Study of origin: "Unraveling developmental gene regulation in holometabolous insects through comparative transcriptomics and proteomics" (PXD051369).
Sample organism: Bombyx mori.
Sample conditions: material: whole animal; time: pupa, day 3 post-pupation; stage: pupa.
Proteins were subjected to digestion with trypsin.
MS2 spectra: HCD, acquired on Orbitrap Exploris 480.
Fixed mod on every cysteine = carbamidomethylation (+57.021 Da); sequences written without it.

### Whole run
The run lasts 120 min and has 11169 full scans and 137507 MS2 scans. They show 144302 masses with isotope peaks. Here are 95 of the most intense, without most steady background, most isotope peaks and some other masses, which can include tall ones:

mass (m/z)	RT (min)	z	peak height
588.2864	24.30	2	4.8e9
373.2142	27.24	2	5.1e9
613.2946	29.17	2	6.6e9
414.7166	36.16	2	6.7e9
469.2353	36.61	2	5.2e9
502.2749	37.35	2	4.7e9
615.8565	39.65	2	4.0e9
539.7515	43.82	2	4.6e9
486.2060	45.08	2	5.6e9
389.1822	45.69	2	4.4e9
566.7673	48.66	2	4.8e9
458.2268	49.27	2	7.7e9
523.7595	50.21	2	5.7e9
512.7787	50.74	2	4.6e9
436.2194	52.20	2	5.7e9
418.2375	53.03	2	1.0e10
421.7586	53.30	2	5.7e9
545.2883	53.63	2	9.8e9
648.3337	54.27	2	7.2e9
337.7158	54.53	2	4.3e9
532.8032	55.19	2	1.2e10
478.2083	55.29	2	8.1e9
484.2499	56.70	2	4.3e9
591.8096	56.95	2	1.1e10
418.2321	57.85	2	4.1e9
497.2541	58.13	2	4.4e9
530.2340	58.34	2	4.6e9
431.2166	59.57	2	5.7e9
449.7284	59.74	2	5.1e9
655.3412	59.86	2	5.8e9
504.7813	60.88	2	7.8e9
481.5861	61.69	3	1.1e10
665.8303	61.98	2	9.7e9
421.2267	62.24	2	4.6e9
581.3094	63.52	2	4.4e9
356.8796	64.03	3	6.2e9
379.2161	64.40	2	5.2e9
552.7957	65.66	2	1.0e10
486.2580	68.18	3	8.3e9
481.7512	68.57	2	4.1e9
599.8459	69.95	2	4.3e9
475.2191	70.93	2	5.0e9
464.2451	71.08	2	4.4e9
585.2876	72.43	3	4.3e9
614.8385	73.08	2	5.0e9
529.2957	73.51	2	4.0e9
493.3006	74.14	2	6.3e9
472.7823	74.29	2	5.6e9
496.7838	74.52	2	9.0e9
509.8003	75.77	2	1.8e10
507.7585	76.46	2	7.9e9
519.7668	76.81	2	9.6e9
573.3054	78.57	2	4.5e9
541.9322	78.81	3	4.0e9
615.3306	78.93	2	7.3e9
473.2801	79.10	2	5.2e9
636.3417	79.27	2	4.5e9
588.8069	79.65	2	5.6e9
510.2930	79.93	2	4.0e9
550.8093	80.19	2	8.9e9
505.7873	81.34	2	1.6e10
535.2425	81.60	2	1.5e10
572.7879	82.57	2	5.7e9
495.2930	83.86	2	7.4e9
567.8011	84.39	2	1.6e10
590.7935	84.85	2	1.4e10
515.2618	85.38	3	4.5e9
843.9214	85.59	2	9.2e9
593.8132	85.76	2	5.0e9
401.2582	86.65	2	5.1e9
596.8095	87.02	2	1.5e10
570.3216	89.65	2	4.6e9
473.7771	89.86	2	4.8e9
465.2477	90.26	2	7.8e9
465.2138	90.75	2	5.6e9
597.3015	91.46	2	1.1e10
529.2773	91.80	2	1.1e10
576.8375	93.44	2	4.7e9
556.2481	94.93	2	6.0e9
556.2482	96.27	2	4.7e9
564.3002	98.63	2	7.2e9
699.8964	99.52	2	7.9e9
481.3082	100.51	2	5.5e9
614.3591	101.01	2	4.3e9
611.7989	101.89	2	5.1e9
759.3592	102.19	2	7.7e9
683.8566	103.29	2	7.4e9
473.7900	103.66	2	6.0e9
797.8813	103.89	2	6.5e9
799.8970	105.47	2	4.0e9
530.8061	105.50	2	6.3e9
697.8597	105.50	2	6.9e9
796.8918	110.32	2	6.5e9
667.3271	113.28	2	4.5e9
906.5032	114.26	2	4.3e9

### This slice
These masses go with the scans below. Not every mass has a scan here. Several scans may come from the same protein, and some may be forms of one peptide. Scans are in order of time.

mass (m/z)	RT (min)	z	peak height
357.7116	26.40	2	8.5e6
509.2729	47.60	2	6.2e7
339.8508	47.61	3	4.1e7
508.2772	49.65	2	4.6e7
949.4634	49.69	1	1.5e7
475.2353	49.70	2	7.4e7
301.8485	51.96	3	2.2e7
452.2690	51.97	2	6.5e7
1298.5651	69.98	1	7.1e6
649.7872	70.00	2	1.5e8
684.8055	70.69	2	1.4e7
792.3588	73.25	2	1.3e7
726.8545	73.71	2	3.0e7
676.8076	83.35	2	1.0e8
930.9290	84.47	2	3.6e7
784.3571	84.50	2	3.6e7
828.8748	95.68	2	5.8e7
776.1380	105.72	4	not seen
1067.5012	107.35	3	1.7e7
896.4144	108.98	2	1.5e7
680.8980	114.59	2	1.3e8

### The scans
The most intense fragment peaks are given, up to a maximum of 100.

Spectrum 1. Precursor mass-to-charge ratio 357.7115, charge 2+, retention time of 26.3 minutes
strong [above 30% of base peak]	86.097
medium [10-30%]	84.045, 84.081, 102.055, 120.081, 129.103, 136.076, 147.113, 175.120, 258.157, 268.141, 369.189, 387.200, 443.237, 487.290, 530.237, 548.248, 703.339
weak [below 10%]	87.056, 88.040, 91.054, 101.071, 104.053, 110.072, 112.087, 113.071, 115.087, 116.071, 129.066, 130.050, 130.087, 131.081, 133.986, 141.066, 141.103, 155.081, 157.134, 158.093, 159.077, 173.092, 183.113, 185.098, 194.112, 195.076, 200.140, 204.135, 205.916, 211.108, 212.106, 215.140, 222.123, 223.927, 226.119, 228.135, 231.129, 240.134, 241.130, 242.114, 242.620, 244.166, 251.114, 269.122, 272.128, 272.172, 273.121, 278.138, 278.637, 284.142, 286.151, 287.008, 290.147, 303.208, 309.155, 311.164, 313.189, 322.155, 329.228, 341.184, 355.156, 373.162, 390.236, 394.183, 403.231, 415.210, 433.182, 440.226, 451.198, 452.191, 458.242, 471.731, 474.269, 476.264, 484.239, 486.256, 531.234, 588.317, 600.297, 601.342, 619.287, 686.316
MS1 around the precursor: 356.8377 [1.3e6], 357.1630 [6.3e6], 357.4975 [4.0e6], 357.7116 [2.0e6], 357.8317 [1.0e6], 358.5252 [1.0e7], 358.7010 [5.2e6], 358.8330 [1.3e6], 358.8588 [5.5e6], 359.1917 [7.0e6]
Leading candidate: INPSGVK
P(correct): 95%
Other possibilities: nothing close
What each peak is: 84.081 [Imm-K-NH3] | 86.097 [Imm-L/I] | 87.056 [Imm-N] | 129.103 [y1-H2O] | 130.087 [y1-NH3] | 147.113 [y1] | 200.140 [a2] | 211.108 [b2-NH3] | 228.135 [b2] | 242.114 [int(PSG)] | 303.208 [y3] | 341.184 [int(PSGV)] | 390.236 [y4] | 487.290 [y5]

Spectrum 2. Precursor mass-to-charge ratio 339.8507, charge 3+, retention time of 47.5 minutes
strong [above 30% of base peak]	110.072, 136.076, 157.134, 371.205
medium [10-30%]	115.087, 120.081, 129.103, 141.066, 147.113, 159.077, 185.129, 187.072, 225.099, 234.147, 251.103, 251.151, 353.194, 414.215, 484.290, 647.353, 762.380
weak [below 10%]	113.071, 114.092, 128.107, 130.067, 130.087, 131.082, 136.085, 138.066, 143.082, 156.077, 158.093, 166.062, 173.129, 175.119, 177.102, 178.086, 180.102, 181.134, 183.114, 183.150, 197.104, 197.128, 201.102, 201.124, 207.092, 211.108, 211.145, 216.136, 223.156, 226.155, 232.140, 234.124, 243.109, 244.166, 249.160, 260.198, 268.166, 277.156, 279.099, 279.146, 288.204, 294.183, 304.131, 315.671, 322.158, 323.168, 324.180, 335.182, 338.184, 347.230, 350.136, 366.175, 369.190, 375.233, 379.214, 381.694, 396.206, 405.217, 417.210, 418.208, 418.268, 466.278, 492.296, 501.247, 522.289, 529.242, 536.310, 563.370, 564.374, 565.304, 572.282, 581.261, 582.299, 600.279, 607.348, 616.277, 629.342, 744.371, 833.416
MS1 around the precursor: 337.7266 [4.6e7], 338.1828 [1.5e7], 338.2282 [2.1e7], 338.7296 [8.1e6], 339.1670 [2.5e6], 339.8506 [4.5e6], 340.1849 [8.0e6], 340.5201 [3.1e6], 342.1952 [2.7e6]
Leading candidate: AIADYIHSK
P(correct): 99%
Other possibilities: nothing close
What each peak is: 110.072 [Imm-H] | 129.103 [y1-H2O] | 130.087 [y1-NH3] | 136.076 [Imm-Y] | 147.113 [y1] | 157.134 [a2] | 159.077 [int(AD-CO)] | 177.102 [y3-H2O++] | 185.129 [b2] | 187.072 [int(AD)] | 197.104 [int(HS-CO)] | 216.136 [y2-H2O] | 223.156 [int(IH-CO)] | 225.099 [int(HS)] | 234.147 [y2] | 249.160 [int(YI-CO)] | 251.103 [int(DY-CO)] | 251.151 [int(IH)] | 277.156 [int(YI)] | 279.099 [int(DY)] | 315.671 [y5-NH3++] | 324.180 [y5++] | 338.184 [int(IHS)] | 350.136 [int(ADY)] | 353.194 [y3-H2O] | 371.205 [y3] | 381.694 [y6++] | 414.215 [int(YIH)] | 417.210 [y7++] | 466.278 [y4-H2O] | 484.290 [y4] | 501.247 [int(YIHS)] | 529.242 [int(DYIH)] | 629.342 [y5-H2O] | 647.353 [y5] | 744.371 [y6-H2O] | 762.380 [y6] | 833.416 [y7]

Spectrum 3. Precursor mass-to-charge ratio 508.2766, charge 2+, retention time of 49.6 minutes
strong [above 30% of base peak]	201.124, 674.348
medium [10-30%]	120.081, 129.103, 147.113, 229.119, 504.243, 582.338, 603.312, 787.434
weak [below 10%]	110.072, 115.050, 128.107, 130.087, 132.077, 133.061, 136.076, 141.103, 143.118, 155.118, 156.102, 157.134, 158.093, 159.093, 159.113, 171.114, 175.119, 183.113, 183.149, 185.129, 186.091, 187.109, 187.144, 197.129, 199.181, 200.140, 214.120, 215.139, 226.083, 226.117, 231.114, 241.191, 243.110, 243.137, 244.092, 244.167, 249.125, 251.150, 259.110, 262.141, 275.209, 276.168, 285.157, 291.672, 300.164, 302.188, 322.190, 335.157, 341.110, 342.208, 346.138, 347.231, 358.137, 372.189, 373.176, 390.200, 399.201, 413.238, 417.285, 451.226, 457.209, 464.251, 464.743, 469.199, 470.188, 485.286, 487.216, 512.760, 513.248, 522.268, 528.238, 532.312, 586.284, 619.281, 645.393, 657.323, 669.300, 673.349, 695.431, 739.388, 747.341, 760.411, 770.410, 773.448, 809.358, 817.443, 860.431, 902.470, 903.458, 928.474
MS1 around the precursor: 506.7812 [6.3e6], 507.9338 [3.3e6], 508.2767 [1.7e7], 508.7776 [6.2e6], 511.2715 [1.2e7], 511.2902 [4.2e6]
Leading candidate: DIIAVNQDK
P(correct): 99%
Other possibilities: nothing close
What each peak is: 129.103 [y1-H2O] | 130.087 [y1-NH3] | 143.118 [int(AV-CO)] | 147.113 [y1] | 157.134 [int(IA-CO)] | 171.114 [int(AV)] | 185.129 [int(IA)] | 201.124 [a2] | 214.120 [int(VN)] | 229.119 [b2] | 243.110 [int(NQ)] | 244.092 [int(QD)] | 262.141 [y2] | 285.157 [int(AVN)] | 342.208 [b3] | 358.137 [int(NQD)] | 372.189 [y3-H2O] | 373.176 [y3-NH3] | 390.200 [y3] | 413.238 [b4] | 457.209 [int(VNQD)] | 487.216 [y4-NH3] | 504.243 [y4] | 586.284 [y5-NH3] | 603.312 [y5] | 657.323 [y6-NH3] | 674.348 [y6] | 770.410 [y7-NH3] | 787.434 [y7]
Likely co-fragmented peptide: EFSVNQGDIDAAKK (3+), giving 275.209 [y2] | 417.285 [y4] | 532.312 [y5] | 645.393 [y6] | 817.443 [y8]

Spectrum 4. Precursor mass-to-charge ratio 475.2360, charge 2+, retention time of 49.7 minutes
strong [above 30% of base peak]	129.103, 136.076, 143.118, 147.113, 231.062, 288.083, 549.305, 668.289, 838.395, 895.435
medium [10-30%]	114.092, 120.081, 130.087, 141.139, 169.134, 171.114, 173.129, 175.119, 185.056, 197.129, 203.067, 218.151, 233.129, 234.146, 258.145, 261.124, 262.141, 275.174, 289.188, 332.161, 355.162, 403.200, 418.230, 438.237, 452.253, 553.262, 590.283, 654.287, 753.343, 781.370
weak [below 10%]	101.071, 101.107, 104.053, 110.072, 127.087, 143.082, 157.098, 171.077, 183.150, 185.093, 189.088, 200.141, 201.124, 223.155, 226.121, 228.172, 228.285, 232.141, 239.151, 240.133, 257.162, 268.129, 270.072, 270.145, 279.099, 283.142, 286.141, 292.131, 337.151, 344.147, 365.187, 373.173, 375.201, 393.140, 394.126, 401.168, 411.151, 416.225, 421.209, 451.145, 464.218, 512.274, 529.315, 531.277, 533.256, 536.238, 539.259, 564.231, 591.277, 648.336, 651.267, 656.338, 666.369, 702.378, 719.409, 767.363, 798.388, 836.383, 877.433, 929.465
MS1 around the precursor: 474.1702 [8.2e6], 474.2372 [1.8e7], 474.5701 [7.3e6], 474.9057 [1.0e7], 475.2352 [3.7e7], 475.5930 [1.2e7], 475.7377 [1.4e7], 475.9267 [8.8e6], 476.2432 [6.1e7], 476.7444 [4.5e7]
Leading candidate: DDGIPYAAK
P(correct): 99%
Other possibilities: nothing close
What each peak is: 101.107 [Imm-K] | 129.103 [y1-H2O] | 130.087 [y1-NH3] | 136.076 [Imm-Y] | 147.113 [y1] | 200.141 [y2-H2O] | 201.124 [y2-NH3] | 203.067 [a2] | 218.151 [y2] | 231.062 [b2] | 270.072 [b3-H2O] | 286.141 [int(DGI)] | 288.083 [b3] | 289.188 [y3] | 332.161 [int(PYA)] | 373.173 [a4] | 401.168 [b4] | 403.200 [int(PYAA)] | 452.253 [y4] | 549.305 [y5] | 702.378 [y7-NH3] | 719.409 [y7]

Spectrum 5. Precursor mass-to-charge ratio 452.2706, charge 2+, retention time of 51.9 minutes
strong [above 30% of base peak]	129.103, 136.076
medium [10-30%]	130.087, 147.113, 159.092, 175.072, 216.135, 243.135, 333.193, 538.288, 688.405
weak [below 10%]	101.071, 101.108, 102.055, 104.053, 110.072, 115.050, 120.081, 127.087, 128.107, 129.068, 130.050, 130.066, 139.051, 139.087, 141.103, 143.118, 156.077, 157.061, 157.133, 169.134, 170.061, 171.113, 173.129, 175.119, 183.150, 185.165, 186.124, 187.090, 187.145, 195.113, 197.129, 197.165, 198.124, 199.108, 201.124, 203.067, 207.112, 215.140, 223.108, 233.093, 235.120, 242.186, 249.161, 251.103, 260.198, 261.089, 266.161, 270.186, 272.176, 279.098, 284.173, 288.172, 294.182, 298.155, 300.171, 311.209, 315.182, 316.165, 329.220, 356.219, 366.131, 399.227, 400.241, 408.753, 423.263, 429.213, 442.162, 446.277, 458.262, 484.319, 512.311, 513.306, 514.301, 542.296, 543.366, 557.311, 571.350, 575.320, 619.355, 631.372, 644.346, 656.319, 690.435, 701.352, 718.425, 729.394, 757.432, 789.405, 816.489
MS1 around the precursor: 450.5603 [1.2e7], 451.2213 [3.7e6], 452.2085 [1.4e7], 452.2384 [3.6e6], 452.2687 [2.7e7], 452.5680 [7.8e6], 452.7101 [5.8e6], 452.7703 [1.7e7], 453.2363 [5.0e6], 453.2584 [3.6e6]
Leading candidate: SKLEIWK
P(correct): 99%
Other possibilities: nothing close
What each peak is: 101.108 [Imm-K] | 102.055 [Imm-E] | 129.103 [y1-H2O] | 130.087 [y1-NH3] | 147.113 [y1] | 159.092 [Imm-W] | 198.124 [b2-H2O] | 199.108 [b2-NH3] | 216.135 [b2] | 311.209 [b3-H2O] | 315.182 [y2-H2O] | 316.165 [y2-NH3] | 329.220 [b3] | 333.193 [y2] | 356.219 [int(LEI)] | 400.241 [y6-NH3++] | 408.753 [y6++] | 429.213 [int(EIW)] | 446.277 [y3] | 458.262 [b4] | 542.296 [int(LEIW)] | 557.311 [y4-H2O] | 571.350 [b5] | 575.320 [y4] | 688.405 [y5] | 757.432 [b6]
Likely co-fragmented peptide: DSYDYLK (2+), giving 203.067 [b2] | 260.198 [y2] | 366.131 [b3] | 423.263 [y3] | 538.288 [y4] | 701.352 [y5]

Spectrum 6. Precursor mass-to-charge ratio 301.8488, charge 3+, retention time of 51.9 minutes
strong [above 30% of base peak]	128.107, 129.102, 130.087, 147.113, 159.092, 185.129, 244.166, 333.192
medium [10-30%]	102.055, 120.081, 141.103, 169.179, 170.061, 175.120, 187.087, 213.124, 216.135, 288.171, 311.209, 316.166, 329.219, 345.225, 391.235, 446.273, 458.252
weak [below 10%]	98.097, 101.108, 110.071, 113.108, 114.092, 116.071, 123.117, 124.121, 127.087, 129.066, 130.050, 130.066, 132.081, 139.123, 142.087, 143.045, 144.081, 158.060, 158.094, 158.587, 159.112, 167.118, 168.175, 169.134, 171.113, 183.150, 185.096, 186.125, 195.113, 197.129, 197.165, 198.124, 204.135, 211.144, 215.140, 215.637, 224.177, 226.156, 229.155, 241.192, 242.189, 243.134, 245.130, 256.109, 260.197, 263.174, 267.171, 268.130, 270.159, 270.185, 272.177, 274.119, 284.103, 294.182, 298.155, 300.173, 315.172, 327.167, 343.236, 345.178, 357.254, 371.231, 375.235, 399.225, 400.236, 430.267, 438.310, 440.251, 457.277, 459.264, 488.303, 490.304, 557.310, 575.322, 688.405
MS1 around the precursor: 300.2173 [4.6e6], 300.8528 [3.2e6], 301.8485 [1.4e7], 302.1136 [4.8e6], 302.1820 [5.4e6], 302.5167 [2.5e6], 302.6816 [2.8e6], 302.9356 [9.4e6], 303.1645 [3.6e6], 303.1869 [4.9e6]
The same neutral mass as scan 5, at another charge and at about the same time. Recurring here: scan 5's b2, b3, y1, y2, y3, y4 and y5.
Leading candidate: SKLEIWK
P(correct): 99%
Other possibilities: nothing close
What each peak is: 101.108 [Imm-K] | 102.055 [Imm-E] | 129.102 [y1-H2O] | 130.087 [y1-NH3] | 147.113 [y1] | 158.587 [y2-NH3++] | 159.092 [Imm-W] | 198.124 [b2-H2O] | 216.135 [b2] | 311.209 [b3-H2O] | 316.166 [y2-NH3] | 329.219 [b3] | 333.192 [y2] | 371.231 [int(KLE)] | 400.236 [y6-NH3++] | 440.251 [b4-H2O] | 446.273 [y3] | 557.310 [y4-H2O] | 575.322 [y4] | 688.405 [y5]

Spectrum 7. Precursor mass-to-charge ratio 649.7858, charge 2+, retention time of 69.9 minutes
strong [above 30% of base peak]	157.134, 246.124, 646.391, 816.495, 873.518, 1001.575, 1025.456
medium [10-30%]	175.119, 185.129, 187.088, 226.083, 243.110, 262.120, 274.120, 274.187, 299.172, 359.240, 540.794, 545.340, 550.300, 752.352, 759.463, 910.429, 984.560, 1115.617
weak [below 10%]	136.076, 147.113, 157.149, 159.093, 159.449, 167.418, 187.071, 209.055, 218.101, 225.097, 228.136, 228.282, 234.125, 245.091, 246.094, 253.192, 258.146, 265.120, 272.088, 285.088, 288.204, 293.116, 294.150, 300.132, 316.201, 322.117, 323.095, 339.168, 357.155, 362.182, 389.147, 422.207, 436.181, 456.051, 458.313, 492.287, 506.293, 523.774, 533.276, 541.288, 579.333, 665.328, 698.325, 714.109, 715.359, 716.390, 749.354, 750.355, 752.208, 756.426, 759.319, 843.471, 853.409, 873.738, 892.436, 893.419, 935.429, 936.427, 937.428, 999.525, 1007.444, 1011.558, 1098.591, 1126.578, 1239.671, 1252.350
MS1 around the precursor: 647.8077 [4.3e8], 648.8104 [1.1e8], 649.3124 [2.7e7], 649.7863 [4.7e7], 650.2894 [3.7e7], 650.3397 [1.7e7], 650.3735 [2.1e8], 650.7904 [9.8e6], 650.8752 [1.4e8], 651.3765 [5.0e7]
Leading candidate: SWDGTSDFEVR
P(correct): 99%
Other possibilities: nothing close
What each peak is: 159.093 [Imm-W] | 175.119 [y1] | 246.124 [a2] | 274.120 [b2] | 274.187 [y2] | 389.147 [b3] | 533.276 [y4-NH3] | 550.300 [y4] | 665.328 [y5] | 752.352 [y6] | 853.409 [y7] | 910.429 [y8] | 1007.444 [y9-H2O] | 1025.456 [y9]
Likely co-fragmented peptide: AINQGGLTSVALR (2+), giving 185.129 [b2] | 288.204 [y2] | 299.172 [b3] | 359.240 [y3] | 458.313 [y4] | 545.340 [y5] | 646.391 [y6] | 816.495 [y8] | 873.518 [y9] | 1001.575 [y10] | 1115.617 [y11]

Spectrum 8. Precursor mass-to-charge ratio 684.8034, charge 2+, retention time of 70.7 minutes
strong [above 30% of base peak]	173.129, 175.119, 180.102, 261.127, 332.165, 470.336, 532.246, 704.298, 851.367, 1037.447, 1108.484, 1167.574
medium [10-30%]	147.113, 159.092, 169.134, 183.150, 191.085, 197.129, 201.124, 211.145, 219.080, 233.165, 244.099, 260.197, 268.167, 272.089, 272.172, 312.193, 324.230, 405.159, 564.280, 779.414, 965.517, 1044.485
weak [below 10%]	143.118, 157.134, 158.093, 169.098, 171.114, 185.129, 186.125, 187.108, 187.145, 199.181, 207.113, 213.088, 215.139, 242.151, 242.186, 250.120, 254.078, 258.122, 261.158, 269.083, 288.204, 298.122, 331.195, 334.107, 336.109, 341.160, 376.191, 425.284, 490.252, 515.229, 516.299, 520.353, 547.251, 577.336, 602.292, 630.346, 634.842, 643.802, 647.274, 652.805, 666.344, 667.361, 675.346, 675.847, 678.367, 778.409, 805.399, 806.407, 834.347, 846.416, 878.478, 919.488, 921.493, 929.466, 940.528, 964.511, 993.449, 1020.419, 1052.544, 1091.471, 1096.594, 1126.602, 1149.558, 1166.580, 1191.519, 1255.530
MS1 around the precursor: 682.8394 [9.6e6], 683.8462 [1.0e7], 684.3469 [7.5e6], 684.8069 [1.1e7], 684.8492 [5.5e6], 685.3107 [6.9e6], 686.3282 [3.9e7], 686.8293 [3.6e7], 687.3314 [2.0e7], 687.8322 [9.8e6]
Leading candidate: IM[Oxidation]AWFGDNQDR
P(correct): 99%
Other possibilities: nothing close
What each peak is: 158.093 [y1-NH3] | 159.092 [Imm-W] | 175.119 [y1] | 197.129 [b2-CH4SO] | 261.127 [b2] | 268.167 [b3-CH4SO] | 332.165 [b3] | 405.159 [int(M[Oxidation]AW)] | 532.246 [y4] | 647.274 [y5] | 652.805 [precursor-CH4SO++] | 704.298 [y6] | 834.347 [y7-NH3] | 851.367 [y7] | 1020.419 [y8-NH3] | 1037.447 [y8] | 1108.484 [y9] | 1191.519 [y10-CH4SO] | 1255.530 [y10]

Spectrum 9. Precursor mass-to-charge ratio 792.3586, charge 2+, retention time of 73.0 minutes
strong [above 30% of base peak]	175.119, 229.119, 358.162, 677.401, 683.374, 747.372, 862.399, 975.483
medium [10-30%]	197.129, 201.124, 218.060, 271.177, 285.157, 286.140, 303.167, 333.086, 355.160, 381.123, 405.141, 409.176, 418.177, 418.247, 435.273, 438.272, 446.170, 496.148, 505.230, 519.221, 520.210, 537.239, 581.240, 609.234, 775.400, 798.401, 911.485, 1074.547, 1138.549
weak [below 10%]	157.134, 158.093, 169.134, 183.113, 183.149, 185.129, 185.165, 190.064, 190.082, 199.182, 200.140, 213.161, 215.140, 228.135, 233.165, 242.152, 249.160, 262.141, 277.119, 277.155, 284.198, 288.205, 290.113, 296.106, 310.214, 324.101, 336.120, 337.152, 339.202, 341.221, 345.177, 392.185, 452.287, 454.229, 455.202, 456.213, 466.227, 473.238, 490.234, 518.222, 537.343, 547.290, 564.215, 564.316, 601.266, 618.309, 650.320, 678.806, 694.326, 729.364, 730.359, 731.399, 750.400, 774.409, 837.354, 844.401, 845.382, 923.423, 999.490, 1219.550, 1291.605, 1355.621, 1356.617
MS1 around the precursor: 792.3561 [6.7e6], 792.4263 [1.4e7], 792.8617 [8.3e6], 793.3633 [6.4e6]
Leading candidate: LDGCYIDPIQM[Oxidation]DK
P(correct): 99%
Other possibilities: nothing close
What each peak is: 201.124 [a2] | 229.119 [b2] | 262.141 [y2] | 286.140 [b3] | 333.086 [int(DGC)] | 339.202 [int(PIQ)] | 345.177 [y3-CH4SO] | 381.123 [int(GCY)] | 392.185 [int(YID)] | 409.176 [y3] | 418.177 [a4] | 446.170 [b4] | 454.229 [int(DPIQ)] | 473.238 [y4-CH4SO] | 496.148 [int(DGCY)] | 519.221 [y4-H2O] | 520.210 [y4-NH3] | 537.239 [y4] | 581.240 [a5] | 601.266 [int(PIQM[Oxidation]D)] | 609.234 [b5] | 650.320 [y5] | 683.374 [y6-CH4SO] | 729.364 [y6-H2O] | 747.372 [y6] | 798.401 [y7-CH4SO] | 837.354 [b7] | 862.399 [y7] | 911.485 [y8-CH4SO] | 975.483 [y8] | 1074.547 [y9-CH4SO] | 1138.549 [y9] | 1291.605 [y11-CH4SO]

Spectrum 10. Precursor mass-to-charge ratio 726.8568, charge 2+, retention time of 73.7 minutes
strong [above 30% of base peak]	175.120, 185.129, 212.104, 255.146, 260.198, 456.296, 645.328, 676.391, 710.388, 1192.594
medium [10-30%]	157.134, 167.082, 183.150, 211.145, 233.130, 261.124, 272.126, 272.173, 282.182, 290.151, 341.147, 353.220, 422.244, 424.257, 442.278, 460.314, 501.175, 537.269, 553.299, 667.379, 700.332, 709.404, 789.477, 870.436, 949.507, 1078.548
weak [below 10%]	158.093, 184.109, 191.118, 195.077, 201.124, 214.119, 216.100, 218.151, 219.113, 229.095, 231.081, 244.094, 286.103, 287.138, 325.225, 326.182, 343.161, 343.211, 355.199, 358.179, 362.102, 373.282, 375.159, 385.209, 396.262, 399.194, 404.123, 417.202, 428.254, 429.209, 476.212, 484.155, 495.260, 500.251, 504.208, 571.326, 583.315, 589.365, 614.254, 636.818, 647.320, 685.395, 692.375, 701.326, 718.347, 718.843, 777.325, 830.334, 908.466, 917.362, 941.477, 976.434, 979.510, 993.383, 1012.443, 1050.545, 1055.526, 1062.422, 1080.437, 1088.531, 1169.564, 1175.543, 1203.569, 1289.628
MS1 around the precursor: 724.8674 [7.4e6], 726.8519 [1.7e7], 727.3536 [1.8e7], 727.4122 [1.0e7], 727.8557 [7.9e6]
Leading candidate: YPNECISESLIK
P(correct): 99%
Other possibilities: nothing close
What each peak is: 233.130 [a2] | 260.198 [y2] | 261.124 [b2] | 341.147 [int(PNE)] | 373.282 [y3] | 404.123 [int(NEC)] | 417.202 [int(ISES)] | 460.314 [y4] | 476.212 [a4] | 501.175 [int(PNEC)] | 504.208 [b4] | 589.365 [y5] | 636.818 [y11-NH3++] | 645.328 [y11++] | 676.391 [y6] | 718.347 [precursor-NH3++] | 718.843 [precursor-NH3++ M+1] | 777.325 [b6] | 789.477 [y7] | 949.507 [y8] | 1062.422 [b9-H2O] | 1078.548 [y9] | 1080.437 [b9] | 1192.594 [y10] | 1289.628 [y11]

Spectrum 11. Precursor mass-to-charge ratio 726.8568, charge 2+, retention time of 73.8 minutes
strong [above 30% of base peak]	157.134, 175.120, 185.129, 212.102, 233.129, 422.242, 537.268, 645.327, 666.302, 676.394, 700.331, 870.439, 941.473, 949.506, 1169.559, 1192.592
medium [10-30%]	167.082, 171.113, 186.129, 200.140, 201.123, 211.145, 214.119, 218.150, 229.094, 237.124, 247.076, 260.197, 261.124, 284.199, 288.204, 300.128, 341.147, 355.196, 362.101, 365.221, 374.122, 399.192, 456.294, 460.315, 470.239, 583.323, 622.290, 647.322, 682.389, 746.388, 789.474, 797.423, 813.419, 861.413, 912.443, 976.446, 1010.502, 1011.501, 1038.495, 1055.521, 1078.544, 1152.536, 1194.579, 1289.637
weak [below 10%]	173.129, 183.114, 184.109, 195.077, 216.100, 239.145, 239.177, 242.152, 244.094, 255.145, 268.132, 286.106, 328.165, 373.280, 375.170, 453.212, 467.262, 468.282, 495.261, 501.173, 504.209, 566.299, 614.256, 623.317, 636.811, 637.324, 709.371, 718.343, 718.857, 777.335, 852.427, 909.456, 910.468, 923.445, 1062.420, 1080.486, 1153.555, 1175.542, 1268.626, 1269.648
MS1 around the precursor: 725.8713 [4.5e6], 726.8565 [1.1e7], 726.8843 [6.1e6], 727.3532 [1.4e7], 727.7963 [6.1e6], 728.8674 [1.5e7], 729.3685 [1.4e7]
Same precursor as scan 10 and at about the same time. Recurring here: scan 10's y4, y6, y7, y8, y9, y10, y11 and y11++.
Leading candidate: YPNECISESLIK
P(correct): 99%
Other possibilities: nothing close
What each peak is: 233.129 [a2] | 260.197 [y2] | 261.124 [b2] | 341.147 [int(PNE)] | 373.280 [y3] | 375.170 [b3] | 460.315 [y4] | 504.209 [b4] | 636.811 [y11-NH3++] | 645.327 [y11++] | 676.394 [y6] | 718.343 [precursor-NH3++] | 777.335 [b6] | 789.474 [y7] | 949.506 [y8] | 1062.420 [b9-H2O] | 1078.544 [y9] | 1192.592 [y10] | 1289.637 [y11]

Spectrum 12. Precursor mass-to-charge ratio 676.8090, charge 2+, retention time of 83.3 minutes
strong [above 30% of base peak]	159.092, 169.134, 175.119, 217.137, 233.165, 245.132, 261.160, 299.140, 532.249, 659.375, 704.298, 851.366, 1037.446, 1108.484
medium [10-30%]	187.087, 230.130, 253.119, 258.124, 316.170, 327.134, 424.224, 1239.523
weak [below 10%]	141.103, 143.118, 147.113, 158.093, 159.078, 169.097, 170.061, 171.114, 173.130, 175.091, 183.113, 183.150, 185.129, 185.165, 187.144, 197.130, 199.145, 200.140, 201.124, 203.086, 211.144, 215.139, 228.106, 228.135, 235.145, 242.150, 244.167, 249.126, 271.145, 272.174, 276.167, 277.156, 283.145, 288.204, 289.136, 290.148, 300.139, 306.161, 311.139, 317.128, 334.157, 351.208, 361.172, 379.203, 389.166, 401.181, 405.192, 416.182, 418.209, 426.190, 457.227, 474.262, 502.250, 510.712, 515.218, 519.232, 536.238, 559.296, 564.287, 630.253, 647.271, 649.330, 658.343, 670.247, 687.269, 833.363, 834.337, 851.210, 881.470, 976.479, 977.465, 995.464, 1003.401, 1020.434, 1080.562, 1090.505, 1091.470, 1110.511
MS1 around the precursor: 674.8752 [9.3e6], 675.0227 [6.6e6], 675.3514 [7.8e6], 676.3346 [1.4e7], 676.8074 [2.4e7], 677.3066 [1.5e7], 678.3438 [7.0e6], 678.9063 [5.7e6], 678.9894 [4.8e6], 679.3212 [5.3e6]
Against scan 8, the neutral mass is about 15.99 Da lighter. Shared peaks include scan 8's y1, y4, y5, y6, y7, y8 and y9. Shifted by that mass: that scan's b2 to 245.132, b3 to 316.170, y10 to 1239.523.
Leading candidate: IMAWFGDNQDR
P(correct): 99%
Other possibilities: nothing close
What each peak is: 158.093 [y1-NH3] | 159.092 [Imm-W] | 175.091 [int(MA-CO)] | 175.119 [y1] | 203.086 [int(MA)] | 217.137 [a2] | 230.130 [int(AW-CO)] | 245.132 [b2] | 258.124 [int(AW)] | 290.148 [y2] | 306.161 [int(WF-CO)] | 316.170 [b3] | 334.157 [int(WF)] | 389.166 [int(MAW)] | 401.181 [y3-NH3] | 405.192 [int(AWF)] | 418.209 [y3] | 426.190 [y7++] | 502.250 [b4] | 510.712 [y8-NH3++] | 515.218 [y4-NH3] | 519.232 [y8++] | 532.249 [y4] | 536.238 [int(MAWF)] | 630.253 [y5-NH3] | 647.271 [y5] | 687.269 [y6-NH3] | 704.298 [y6] | 833.363 [y7-H2O] | 834.337 [y7-NH3] | 851.366 [y7] | 1037.446 [y8] | 1108.484 [y9] | 1239.523 [y10]

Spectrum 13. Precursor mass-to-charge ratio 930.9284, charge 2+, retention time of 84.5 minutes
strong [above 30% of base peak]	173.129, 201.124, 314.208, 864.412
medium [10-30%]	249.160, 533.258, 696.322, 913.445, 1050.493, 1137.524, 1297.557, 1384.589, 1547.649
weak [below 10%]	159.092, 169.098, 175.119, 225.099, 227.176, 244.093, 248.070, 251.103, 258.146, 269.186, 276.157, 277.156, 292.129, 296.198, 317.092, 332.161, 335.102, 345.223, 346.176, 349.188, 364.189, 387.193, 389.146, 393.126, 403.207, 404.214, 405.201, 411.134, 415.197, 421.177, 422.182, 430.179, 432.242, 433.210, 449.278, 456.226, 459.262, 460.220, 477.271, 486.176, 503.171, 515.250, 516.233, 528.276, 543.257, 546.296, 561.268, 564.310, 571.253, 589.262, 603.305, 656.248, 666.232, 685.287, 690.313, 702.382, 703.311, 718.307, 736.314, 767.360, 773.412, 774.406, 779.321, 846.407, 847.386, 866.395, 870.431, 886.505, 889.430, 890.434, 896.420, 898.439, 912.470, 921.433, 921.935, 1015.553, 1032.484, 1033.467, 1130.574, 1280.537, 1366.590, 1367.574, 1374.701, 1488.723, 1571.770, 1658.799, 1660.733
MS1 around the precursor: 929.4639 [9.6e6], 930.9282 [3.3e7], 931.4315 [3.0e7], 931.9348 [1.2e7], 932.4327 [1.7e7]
Leading candidate: SILYSCSWPAYQEEK
P(correct): 99%
Other possibilities: nothing close
What each peak is: 159.092 [Imm-W] | 169.098 [int(PA)] | 173.129 [a2] | 201.124 [b2] | 227.176 [int(IL)] | 248.070 [int(SC)] | 249.160 [int(LY-CO)] | 251.103 [int(YS)] | 258.146 [y2-H2O] | 276.157 [y2] | 277.156 [int(LY)] | 292.129 [int(YQ)] | 296.198 [b3-H2O] | 314.208 [b3] | 317.092 [int(SCS-H2O)] | 332.161 [int(PAY)] | 335.102 [int(SCS)] | 346.176 [int(LYS-H2O)] | 364.189 [int(LYS)] | 393.126 [int(YSC-H2O)] | 405.201 [y3] | 411.134 [int(YSC)] | 449.278 [a4] | 459.262 [b4-H2O] | 460.220 [int(PAYQ)] | 477.271 [b4] | 515.250 [y4-H2O] | 516.233 [y4-NH3] | 533.258 [y4] | 546.296 [b5-H2O] | 564.310 [b5] | 589.262 [int(PAYQE)] | 696.322 [y5] | 718.307 [int(PAYQEE)] | 767.360 [y6] | 846.407 [y7-H2O] | 847.386 [y7-NH3] | 864.412 [y7] | 1032.484 [y8-H2O] | 1033.467 [y8-NH3] | 1050.493 [y8] | 1137.524 [y9] | 1280.537 [y10-NH3] | 1297.557 [y10] | 1366.590 [y11-H2O] | 1384.589 [y11] | 1547.649 [y12] | 1660.733 [y13]
Likely co-fragmented peptide: HSM[Oxidation]NPFDEIAVEEAVR (2+), giving 175.119 [y1] | 225.099 [b2] | 345.223 [y3] | 486.176 [b4] | 702.382 [y6] | 886.505 [y8] | 1130.574 [y10] | 1374.701 [y12]

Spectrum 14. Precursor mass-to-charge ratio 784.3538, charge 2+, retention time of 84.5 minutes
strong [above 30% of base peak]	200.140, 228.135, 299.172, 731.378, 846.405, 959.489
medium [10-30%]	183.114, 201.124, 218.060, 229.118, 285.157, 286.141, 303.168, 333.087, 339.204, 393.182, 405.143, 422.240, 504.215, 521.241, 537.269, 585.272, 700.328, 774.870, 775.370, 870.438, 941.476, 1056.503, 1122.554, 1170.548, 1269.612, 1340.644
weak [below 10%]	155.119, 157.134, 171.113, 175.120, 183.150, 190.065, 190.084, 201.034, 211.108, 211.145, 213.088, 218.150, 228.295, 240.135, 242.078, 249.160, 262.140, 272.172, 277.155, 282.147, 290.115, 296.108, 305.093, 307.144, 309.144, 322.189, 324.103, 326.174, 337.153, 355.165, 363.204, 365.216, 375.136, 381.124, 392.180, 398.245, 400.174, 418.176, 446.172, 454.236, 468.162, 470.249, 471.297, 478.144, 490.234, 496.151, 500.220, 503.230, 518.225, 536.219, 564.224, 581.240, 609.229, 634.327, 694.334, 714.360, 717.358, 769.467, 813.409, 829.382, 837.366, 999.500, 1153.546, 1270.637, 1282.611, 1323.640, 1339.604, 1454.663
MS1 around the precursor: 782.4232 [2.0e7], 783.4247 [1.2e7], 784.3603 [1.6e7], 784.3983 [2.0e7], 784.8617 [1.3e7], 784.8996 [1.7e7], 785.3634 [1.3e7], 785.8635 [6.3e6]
Relative to scan 9, the neutral mass is about 16.01 Da lighter. The peaks in common include that scan's b2, b3, b4 and y2. Shifted by that mass: that scan's y4 to 521.241, y6 to 731.378, y7 to 846.405, y8 to 959.489, y9 to 1122.554.
Leading candidate: LDGCYIDPIQMDK
P(correct): 90%
Other possibilities: nothing close
What each peak is: 201.124 [a2] | 211.108 [b2-H2O] | 229.118 [b2] | 262.140 [y2] | 286.141 [b3] | 326.174 [int(IDP)] | 333.087 [int(DGC)] | 339.204 [int(PIQ)] | 375.136 [int(QMD)] | 381.124 [int(GCY)] | 392.180 [int(YID)] | 393.182 [y3] | 418.176 [a4] | 446.172 [b4] | 496.151 [int(DGCY)] | 503.230 [y4-H2O] | 504.215 [y4-NH3] | 521.241 [y4] | 585.272 [int(PIQMD)] | 634.327 [y5] | 731.378 [y6] | 829.382 [y7-NH3] | 846.405 [y7] | 941.476 [y8-H2O] | 959.489 [y8] | 1122.554 [y9] | 1339.604 [y11]

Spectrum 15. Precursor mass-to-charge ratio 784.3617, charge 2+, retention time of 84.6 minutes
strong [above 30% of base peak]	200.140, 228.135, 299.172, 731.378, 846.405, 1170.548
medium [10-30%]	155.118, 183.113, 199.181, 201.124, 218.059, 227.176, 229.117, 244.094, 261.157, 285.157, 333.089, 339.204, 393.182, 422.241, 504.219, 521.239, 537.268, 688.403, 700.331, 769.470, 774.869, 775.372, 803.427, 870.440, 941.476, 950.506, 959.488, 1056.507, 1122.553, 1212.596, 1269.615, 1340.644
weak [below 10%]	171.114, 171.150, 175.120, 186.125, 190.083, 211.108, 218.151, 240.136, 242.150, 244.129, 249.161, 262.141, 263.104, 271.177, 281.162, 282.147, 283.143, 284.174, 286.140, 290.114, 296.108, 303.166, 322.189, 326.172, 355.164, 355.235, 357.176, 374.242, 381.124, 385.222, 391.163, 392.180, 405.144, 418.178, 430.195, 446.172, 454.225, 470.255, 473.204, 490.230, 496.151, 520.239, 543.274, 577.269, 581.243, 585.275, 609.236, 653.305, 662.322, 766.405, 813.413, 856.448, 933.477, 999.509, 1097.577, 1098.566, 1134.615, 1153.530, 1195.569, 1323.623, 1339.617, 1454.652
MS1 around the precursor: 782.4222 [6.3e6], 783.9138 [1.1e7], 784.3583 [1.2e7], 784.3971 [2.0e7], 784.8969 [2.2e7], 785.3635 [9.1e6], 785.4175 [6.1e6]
The same precursor as scan 14 and at about the same time. Shared peaks include that scan's y2, y3, y4, y6, y7, y8, y9 and y11.
Leading candidate: LDGCYIDPIQMDK
P(correct): 99%
Other possibilities: nothing close
What each peak is: 201.124 [a2] | 211.108 [b2-H2O] | 229.117 [b2] | 244.129 [y2-H2O] | 262.141 [y2] | 286.140 [b3] | 326.172 [int(IDP)] | 333.089 [int(DGC)] | 339.204 [int(PIQ)] | 381.124 [int(GCY)] | 393.182 [y3] | 418.178 [a4] | 446.172 [b4] | 496.151 [int(DGCY)] | 504.219 [y4-NH3] | 521.239 [y4] | 581.243 [a5] | 585.275 [int(PIQMD)] | 609.236 [b5] | 731.378 [y6] | 846.405 [y7] | 941.476 [y8-H2O] | 959.488 [y8] | 1122.553 [y9] | 1339.617 [y11] | 1454.652 [y12]

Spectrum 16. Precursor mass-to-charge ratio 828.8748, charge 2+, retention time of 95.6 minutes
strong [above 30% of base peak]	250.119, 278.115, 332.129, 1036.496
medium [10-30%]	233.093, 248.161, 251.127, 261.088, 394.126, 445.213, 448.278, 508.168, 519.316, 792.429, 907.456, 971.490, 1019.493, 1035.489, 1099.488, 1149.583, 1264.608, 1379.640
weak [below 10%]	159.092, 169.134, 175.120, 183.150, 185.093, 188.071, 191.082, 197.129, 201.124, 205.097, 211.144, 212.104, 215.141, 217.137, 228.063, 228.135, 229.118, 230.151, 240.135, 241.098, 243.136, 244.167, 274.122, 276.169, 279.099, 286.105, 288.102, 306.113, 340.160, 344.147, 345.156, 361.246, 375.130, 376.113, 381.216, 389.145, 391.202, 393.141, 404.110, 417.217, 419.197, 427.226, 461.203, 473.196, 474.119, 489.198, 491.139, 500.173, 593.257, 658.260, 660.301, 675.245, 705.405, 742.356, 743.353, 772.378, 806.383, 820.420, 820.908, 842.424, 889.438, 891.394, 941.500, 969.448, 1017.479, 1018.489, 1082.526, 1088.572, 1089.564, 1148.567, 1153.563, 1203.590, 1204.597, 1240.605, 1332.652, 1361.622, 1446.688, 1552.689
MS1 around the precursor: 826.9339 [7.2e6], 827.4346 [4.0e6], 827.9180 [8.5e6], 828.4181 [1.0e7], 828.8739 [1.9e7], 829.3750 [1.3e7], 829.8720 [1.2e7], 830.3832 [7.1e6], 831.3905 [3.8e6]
Leading candidate: NYDDIEDSWASLTK
P(correct): 99%
Other possibilities: nothing close
What each peak is: 159.092 [Imm-W] | 197.129 [int(LT-H2O)] | 201.124 [int(SL)] | 215.141 [int(LT)] | 229.118 [int(DI)] | 230.151 [y2-H2O] | 243.136 [int(IE)] | 248.161 [y2] | 250.119 [a2] | 261.088 [b2-NH3] | 274.122 [int(SW)] | 278.115 [b2] | 279.099 [int(YD)] | 344.147 [int(DDI)] | 345.156 [int(SWA)] | 361.246 [y3] | 375.130 [b3-H2O] | 376.113 [b3-NH3] | 389.145 [int(DSW)] | 393.141 [b3] | 394.126 [int(YDD)] | 448.278 [y4] | 491.139 [b4-NH3] | 508.168 [b4] | 519.316 [y5] | 792.429 [y7] | 889.438 [y8-H2O] | 907.456 [y8] | 1018.489 [y9-H2O] | 1036.496 [y9] | 1149.583 [y10] | 1264.608 [y11] | 1361.622 [y12-H2O] | 1379.640 [y12]

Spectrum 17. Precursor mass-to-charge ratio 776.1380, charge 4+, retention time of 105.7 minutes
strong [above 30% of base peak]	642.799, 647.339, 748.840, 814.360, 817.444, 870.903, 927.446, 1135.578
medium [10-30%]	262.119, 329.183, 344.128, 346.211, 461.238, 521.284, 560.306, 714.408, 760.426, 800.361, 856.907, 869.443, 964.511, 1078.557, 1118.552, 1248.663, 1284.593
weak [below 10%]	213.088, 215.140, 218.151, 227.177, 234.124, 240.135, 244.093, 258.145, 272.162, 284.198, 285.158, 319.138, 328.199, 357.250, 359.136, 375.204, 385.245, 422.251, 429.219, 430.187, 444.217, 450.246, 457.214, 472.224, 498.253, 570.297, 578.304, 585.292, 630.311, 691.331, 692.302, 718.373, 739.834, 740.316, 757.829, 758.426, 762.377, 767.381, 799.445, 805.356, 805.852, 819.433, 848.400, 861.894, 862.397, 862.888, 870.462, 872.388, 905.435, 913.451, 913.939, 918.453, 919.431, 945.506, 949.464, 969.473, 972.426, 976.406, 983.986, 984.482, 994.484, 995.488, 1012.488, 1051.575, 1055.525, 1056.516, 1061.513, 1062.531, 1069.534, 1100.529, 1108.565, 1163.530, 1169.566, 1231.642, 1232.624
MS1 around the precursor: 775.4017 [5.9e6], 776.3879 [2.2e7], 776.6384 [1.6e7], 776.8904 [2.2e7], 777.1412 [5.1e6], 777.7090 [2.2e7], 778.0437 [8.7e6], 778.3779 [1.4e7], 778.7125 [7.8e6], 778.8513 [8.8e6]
Leading candidate: LAQHAGPGHWNDPDMLLIGNFGLSVDQAK
P(correct): 99%
Other possibilities: nothing close
What each peak is: 213.088 [int(DP)] | 218.151 [y2] | 227.177 [int(LL)] | 234.124 [int(NF-CO)] | 240.135 [int(GLS-H2O)] | 244.093 [int(DQ)] | 258.145 [int(GLS)] | 262.119 [int(NF)] | 284.198 [int(LIG)] | 285.158 [int(IGN)] | 328.199 [y3-H2O] | 329.183 [y3-NH3] | 344.128 [int(PDM)] | 346.211 [y3] | 422.251 [a4] | 450.246 [b4] | 457.214 [int(PDML)] | 461.238 [y4] | 521.284 [b5] | 560.306 [y5] | 570.297 [int(PDMLL)] | 578.304 [b6] | 585.292 [b11++] | 630.311 [y6-NH3] | 642.799 [b12++] | 647.339 [y6] | 691.331 [b13++] | 739.834 [b14-H2O++] | 748.840 [b14++] | 760.426 [y7] | 762.377 [b21+++] | 805.356 [b15-H2O++] | 805.852 [b15-NH3++] | 814.360 [b15++] | 817.444 [y8] | 861.894 [b16-H2O++] | 862.397 [b16-NH3++] | 869.443 [b9] | 870.903 [b16++] | 927.446 [b17++] | 964.511 [y9] | 983.986 [b18++] | 984.482 [b18++ M+1] | 1055.525 [b10] | 1078.557 [y10] | 1118.552 [y11-NH3] | 1135.578 [y11] | 1169.566 [b11] | 1231.642 [y12-NH3] | 1248.663 [y12] | 1284.593 [b12]

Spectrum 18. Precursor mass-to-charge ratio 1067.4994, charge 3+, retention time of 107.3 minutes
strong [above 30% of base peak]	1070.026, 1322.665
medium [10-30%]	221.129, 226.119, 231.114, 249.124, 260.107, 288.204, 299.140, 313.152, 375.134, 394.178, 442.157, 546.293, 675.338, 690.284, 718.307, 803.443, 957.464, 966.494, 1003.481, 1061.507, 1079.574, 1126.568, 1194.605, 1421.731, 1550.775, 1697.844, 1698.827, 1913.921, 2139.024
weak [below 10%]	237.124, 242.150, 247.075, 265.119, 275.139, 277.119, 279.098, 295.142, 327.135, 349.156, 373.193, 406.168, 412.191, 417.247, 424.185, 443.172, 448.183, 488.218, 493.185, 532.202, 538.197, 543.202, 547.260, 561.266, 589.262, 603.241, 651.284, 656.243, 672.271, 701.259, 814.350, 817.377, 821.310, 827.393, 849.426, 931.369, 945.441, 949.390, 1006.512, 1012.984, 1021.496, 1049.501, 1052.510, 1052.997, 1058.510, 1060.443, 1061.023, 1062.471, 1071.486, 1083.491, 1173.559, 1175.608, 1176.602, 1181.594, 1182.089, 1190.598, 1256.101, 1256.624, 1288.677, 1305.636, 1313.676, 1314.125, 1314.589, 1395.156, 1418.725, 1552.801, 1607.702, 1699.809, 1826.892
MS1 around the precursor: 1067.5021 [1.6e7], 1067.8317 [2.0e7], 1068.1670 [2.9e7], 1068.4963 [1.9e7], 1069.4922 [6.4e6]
Leading candidate: FTYYDMQLPQSEFEVQDLYKEEEIR
P(correct): 99%
Other possibilities: nothing close
What each peak is: 221.129 [a2] | 226.119 [int(PQ)] | 231.114 [b2-H2O] | 237.124 [int(TY-CO)] | 242.150 [int(QL)] | 247.075 [int(DM)] | 249.124 [b2] | 260.107 [int(MQ)] | 265.119 [int(TY)] | 277.119 [int(EF)] | 279.098 [int(YD)] | 288.204 [y2] | 295.142 [int(PQS-H2O)] | 299.140 [int(YY-CO)] | 313.152 [int(PQS)] | 327.135 [int(YY)] | 373.193 [int(MQL)] | 375.134 [int(DMQ)] | 394.178 [b3-H2O] | 412.191 [b3] | 417.247 [y3] | 488.218 [int(DMQL)] | 538.197 [int(YDMQ)] | 546.293 [y4] | 589.262 [int(PQSEF)] | 672.271 [b5-H2O] | 675.338 [y5] | 690.284 [b5] | 718.307 [int(PQSEFE)] | 821.310 [b6] | 849.426 [y13++] | 931.369 [b7-H2O] | 949.390 [b7] | 957.464 [y15++] | 966.494 [y7] | 1012.984 [y16-NH3++] | 1021.496 [y16++] | 1061.023 [y17-H2O++] | 1061.507 [precursor-H2O+++] | 1062.471 [b8] | 1070.026 [y17++] | 1079.574 [y8] | 1126.568 [y18++] | 1176.602 [y9-H2O] | 1181.594 [y19-H2O++] | 1182.089 [y19-NH3++] | 1190.598 [y19++] | 1194.605 [y9] | 1256.101 [y20++] | 1305.636 [y10-NH3] | 1322.665 [y10] | 1395.156 [y22++] | 1421.731 [y11] | 1550.775 [y12] | 1697.844 [y13] | 1826.892 [y14] | 1913.921 [y15] | 2139.024 [y17]

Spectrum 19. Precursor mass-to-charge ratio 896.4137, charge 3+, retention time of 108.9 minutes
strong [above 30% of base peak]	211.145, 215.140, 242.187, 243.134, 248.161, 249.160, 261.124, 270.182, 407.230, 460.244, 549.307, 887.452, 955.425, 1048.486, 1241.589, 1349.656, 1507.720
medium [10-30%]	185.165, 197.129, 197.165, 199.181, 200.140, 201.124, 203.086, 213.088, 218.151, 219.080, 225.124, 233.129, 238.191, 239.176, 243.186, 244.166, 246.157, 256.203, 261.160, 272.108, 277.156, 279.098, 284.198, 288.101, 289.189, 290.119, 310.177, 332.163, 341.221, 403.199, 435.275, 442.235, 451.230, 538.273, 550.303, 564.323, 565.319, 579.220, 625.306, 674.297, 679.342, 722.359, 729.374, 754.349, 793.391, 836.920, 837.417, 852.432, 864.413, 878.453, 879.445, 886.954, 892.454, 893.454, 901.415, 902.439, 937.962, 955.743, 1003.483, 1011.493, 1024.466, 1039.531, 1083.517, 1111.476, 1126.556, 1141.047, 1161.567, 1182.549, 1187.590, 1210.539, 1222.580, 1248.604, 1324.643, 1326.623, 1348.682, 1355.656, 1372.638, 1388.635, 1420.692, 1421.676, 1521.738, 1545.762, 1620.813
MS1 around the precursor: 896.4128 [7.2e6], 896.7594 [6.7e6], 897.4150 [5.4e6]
Leading candidate: ELYDGSFAMAFVSYRDDGIPYAAK at M+1
P(correct): 90%
Other possibilities: nothing close
What each peak is: 200.140 [y2-H2O] | 201.124 [y2-NH3] | 215.140 [a2] | 218.151 [y2] | 225.124 [b2-H2O] | 243.134 [b2] | 289.189 [y3] | 549.307 [y5] | 836.920 [y15++] | 837.417 [y15++ M+1] | 902.439 [y16++] | 937.962 [y17++] | 1011.493 [y18++] | 1083.517 [y20++] | 1141.047 [y21++] | 1222.580 [y22++] | 1355.656 [y12]

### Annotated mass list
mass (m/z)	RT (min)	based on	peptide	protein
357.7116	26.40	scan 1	INPSGVK	Alpha-galactosidase (Q2F5Z9)
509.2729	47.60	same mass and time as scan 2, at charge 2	AIADYIHSK	Alpha-galactosidase (Q2F5Z9)
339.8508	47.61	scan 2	AIADYIHSK	Alpha-galactosidase (Q2F5Z9)
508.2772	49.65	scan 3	DIIAVNQDK	Alpha-galactosidase (Q2F5Z9)
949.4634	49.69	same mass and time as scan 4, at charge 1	DDGIPYAAK	Alpha-galactosidase (Q2F5Z9)
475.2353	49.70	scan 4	DDGIPYAAK	Alpha-galactosidase (Q2F5Z9)
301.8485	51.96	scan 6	SKLEIWK	Alpha-galactosidase (Q2F5Z9)
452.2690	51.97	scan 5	SKLEIWK	Alpha-galactosidase (Q2F5Z9)
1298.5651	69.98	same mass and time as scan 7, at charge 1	SWDGTSDFEVR	Alpha-galactosidase (Q2F5Z9)
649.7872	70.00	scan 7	SWDGTSDFEVR	Alpha-galactosidase (Q2F5Z9)
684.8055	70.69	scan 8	IM[Oxidation]AWFGDNQDR	Alpha-galactosidase (Q2F5Z9)
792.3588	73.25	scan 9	LDGCYIDPIQM[Oxidation]DK	Alpha-galactosidase (Q2F5Z9)
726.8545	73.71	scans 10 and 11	YPNECISESLIK	Alpha-galactosidase (Q2F5Z9)
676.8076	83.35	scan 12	IMAWFGDNQDR	Alpha-galactosidase (Q2F5Z9)
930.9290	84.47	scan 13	SILYSCSWPAYQEEK	Alpha-galactosidase (Q2F5Z9)
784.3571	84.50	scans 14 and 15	LDGCYIDPIQMDK	Alpha-galactosidase (Q2F5Z9)
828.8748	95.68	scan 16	NYDDIEDSWASLTK	Alpha-galactosidase (Q2F5Z9)
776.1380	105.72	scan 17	LAQHAGPGHWNDPDMLLIGNFGLSVDQAK	Alpha-galactosidase (Q2F5Z9)
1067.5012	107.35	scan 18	FTYYDMQLPQSEFEVQDLYKEEEIR	Alpha-galactosidase (Q2F5Z9)
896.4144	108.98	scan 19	ELYDGSFAMAFVSYRDDGIPYAAK at M+1	Alpha-galactosidase (Q2F5Z9)
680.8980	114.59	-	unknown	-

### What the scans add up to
- Scans 1, 2, 3, 4, 5, 6, 7, 8, 9, 10, 11, 12, 13, 14, 15, 16, 17, 18 and 19: 14 peptides of Alpha-galactosidase (692881, Q2F5Z9). These scans cover residues 44-55, 104-112, 154-166, 181-195, 213-266, 300-308, 326-332 and 334-400 of its 428 residues.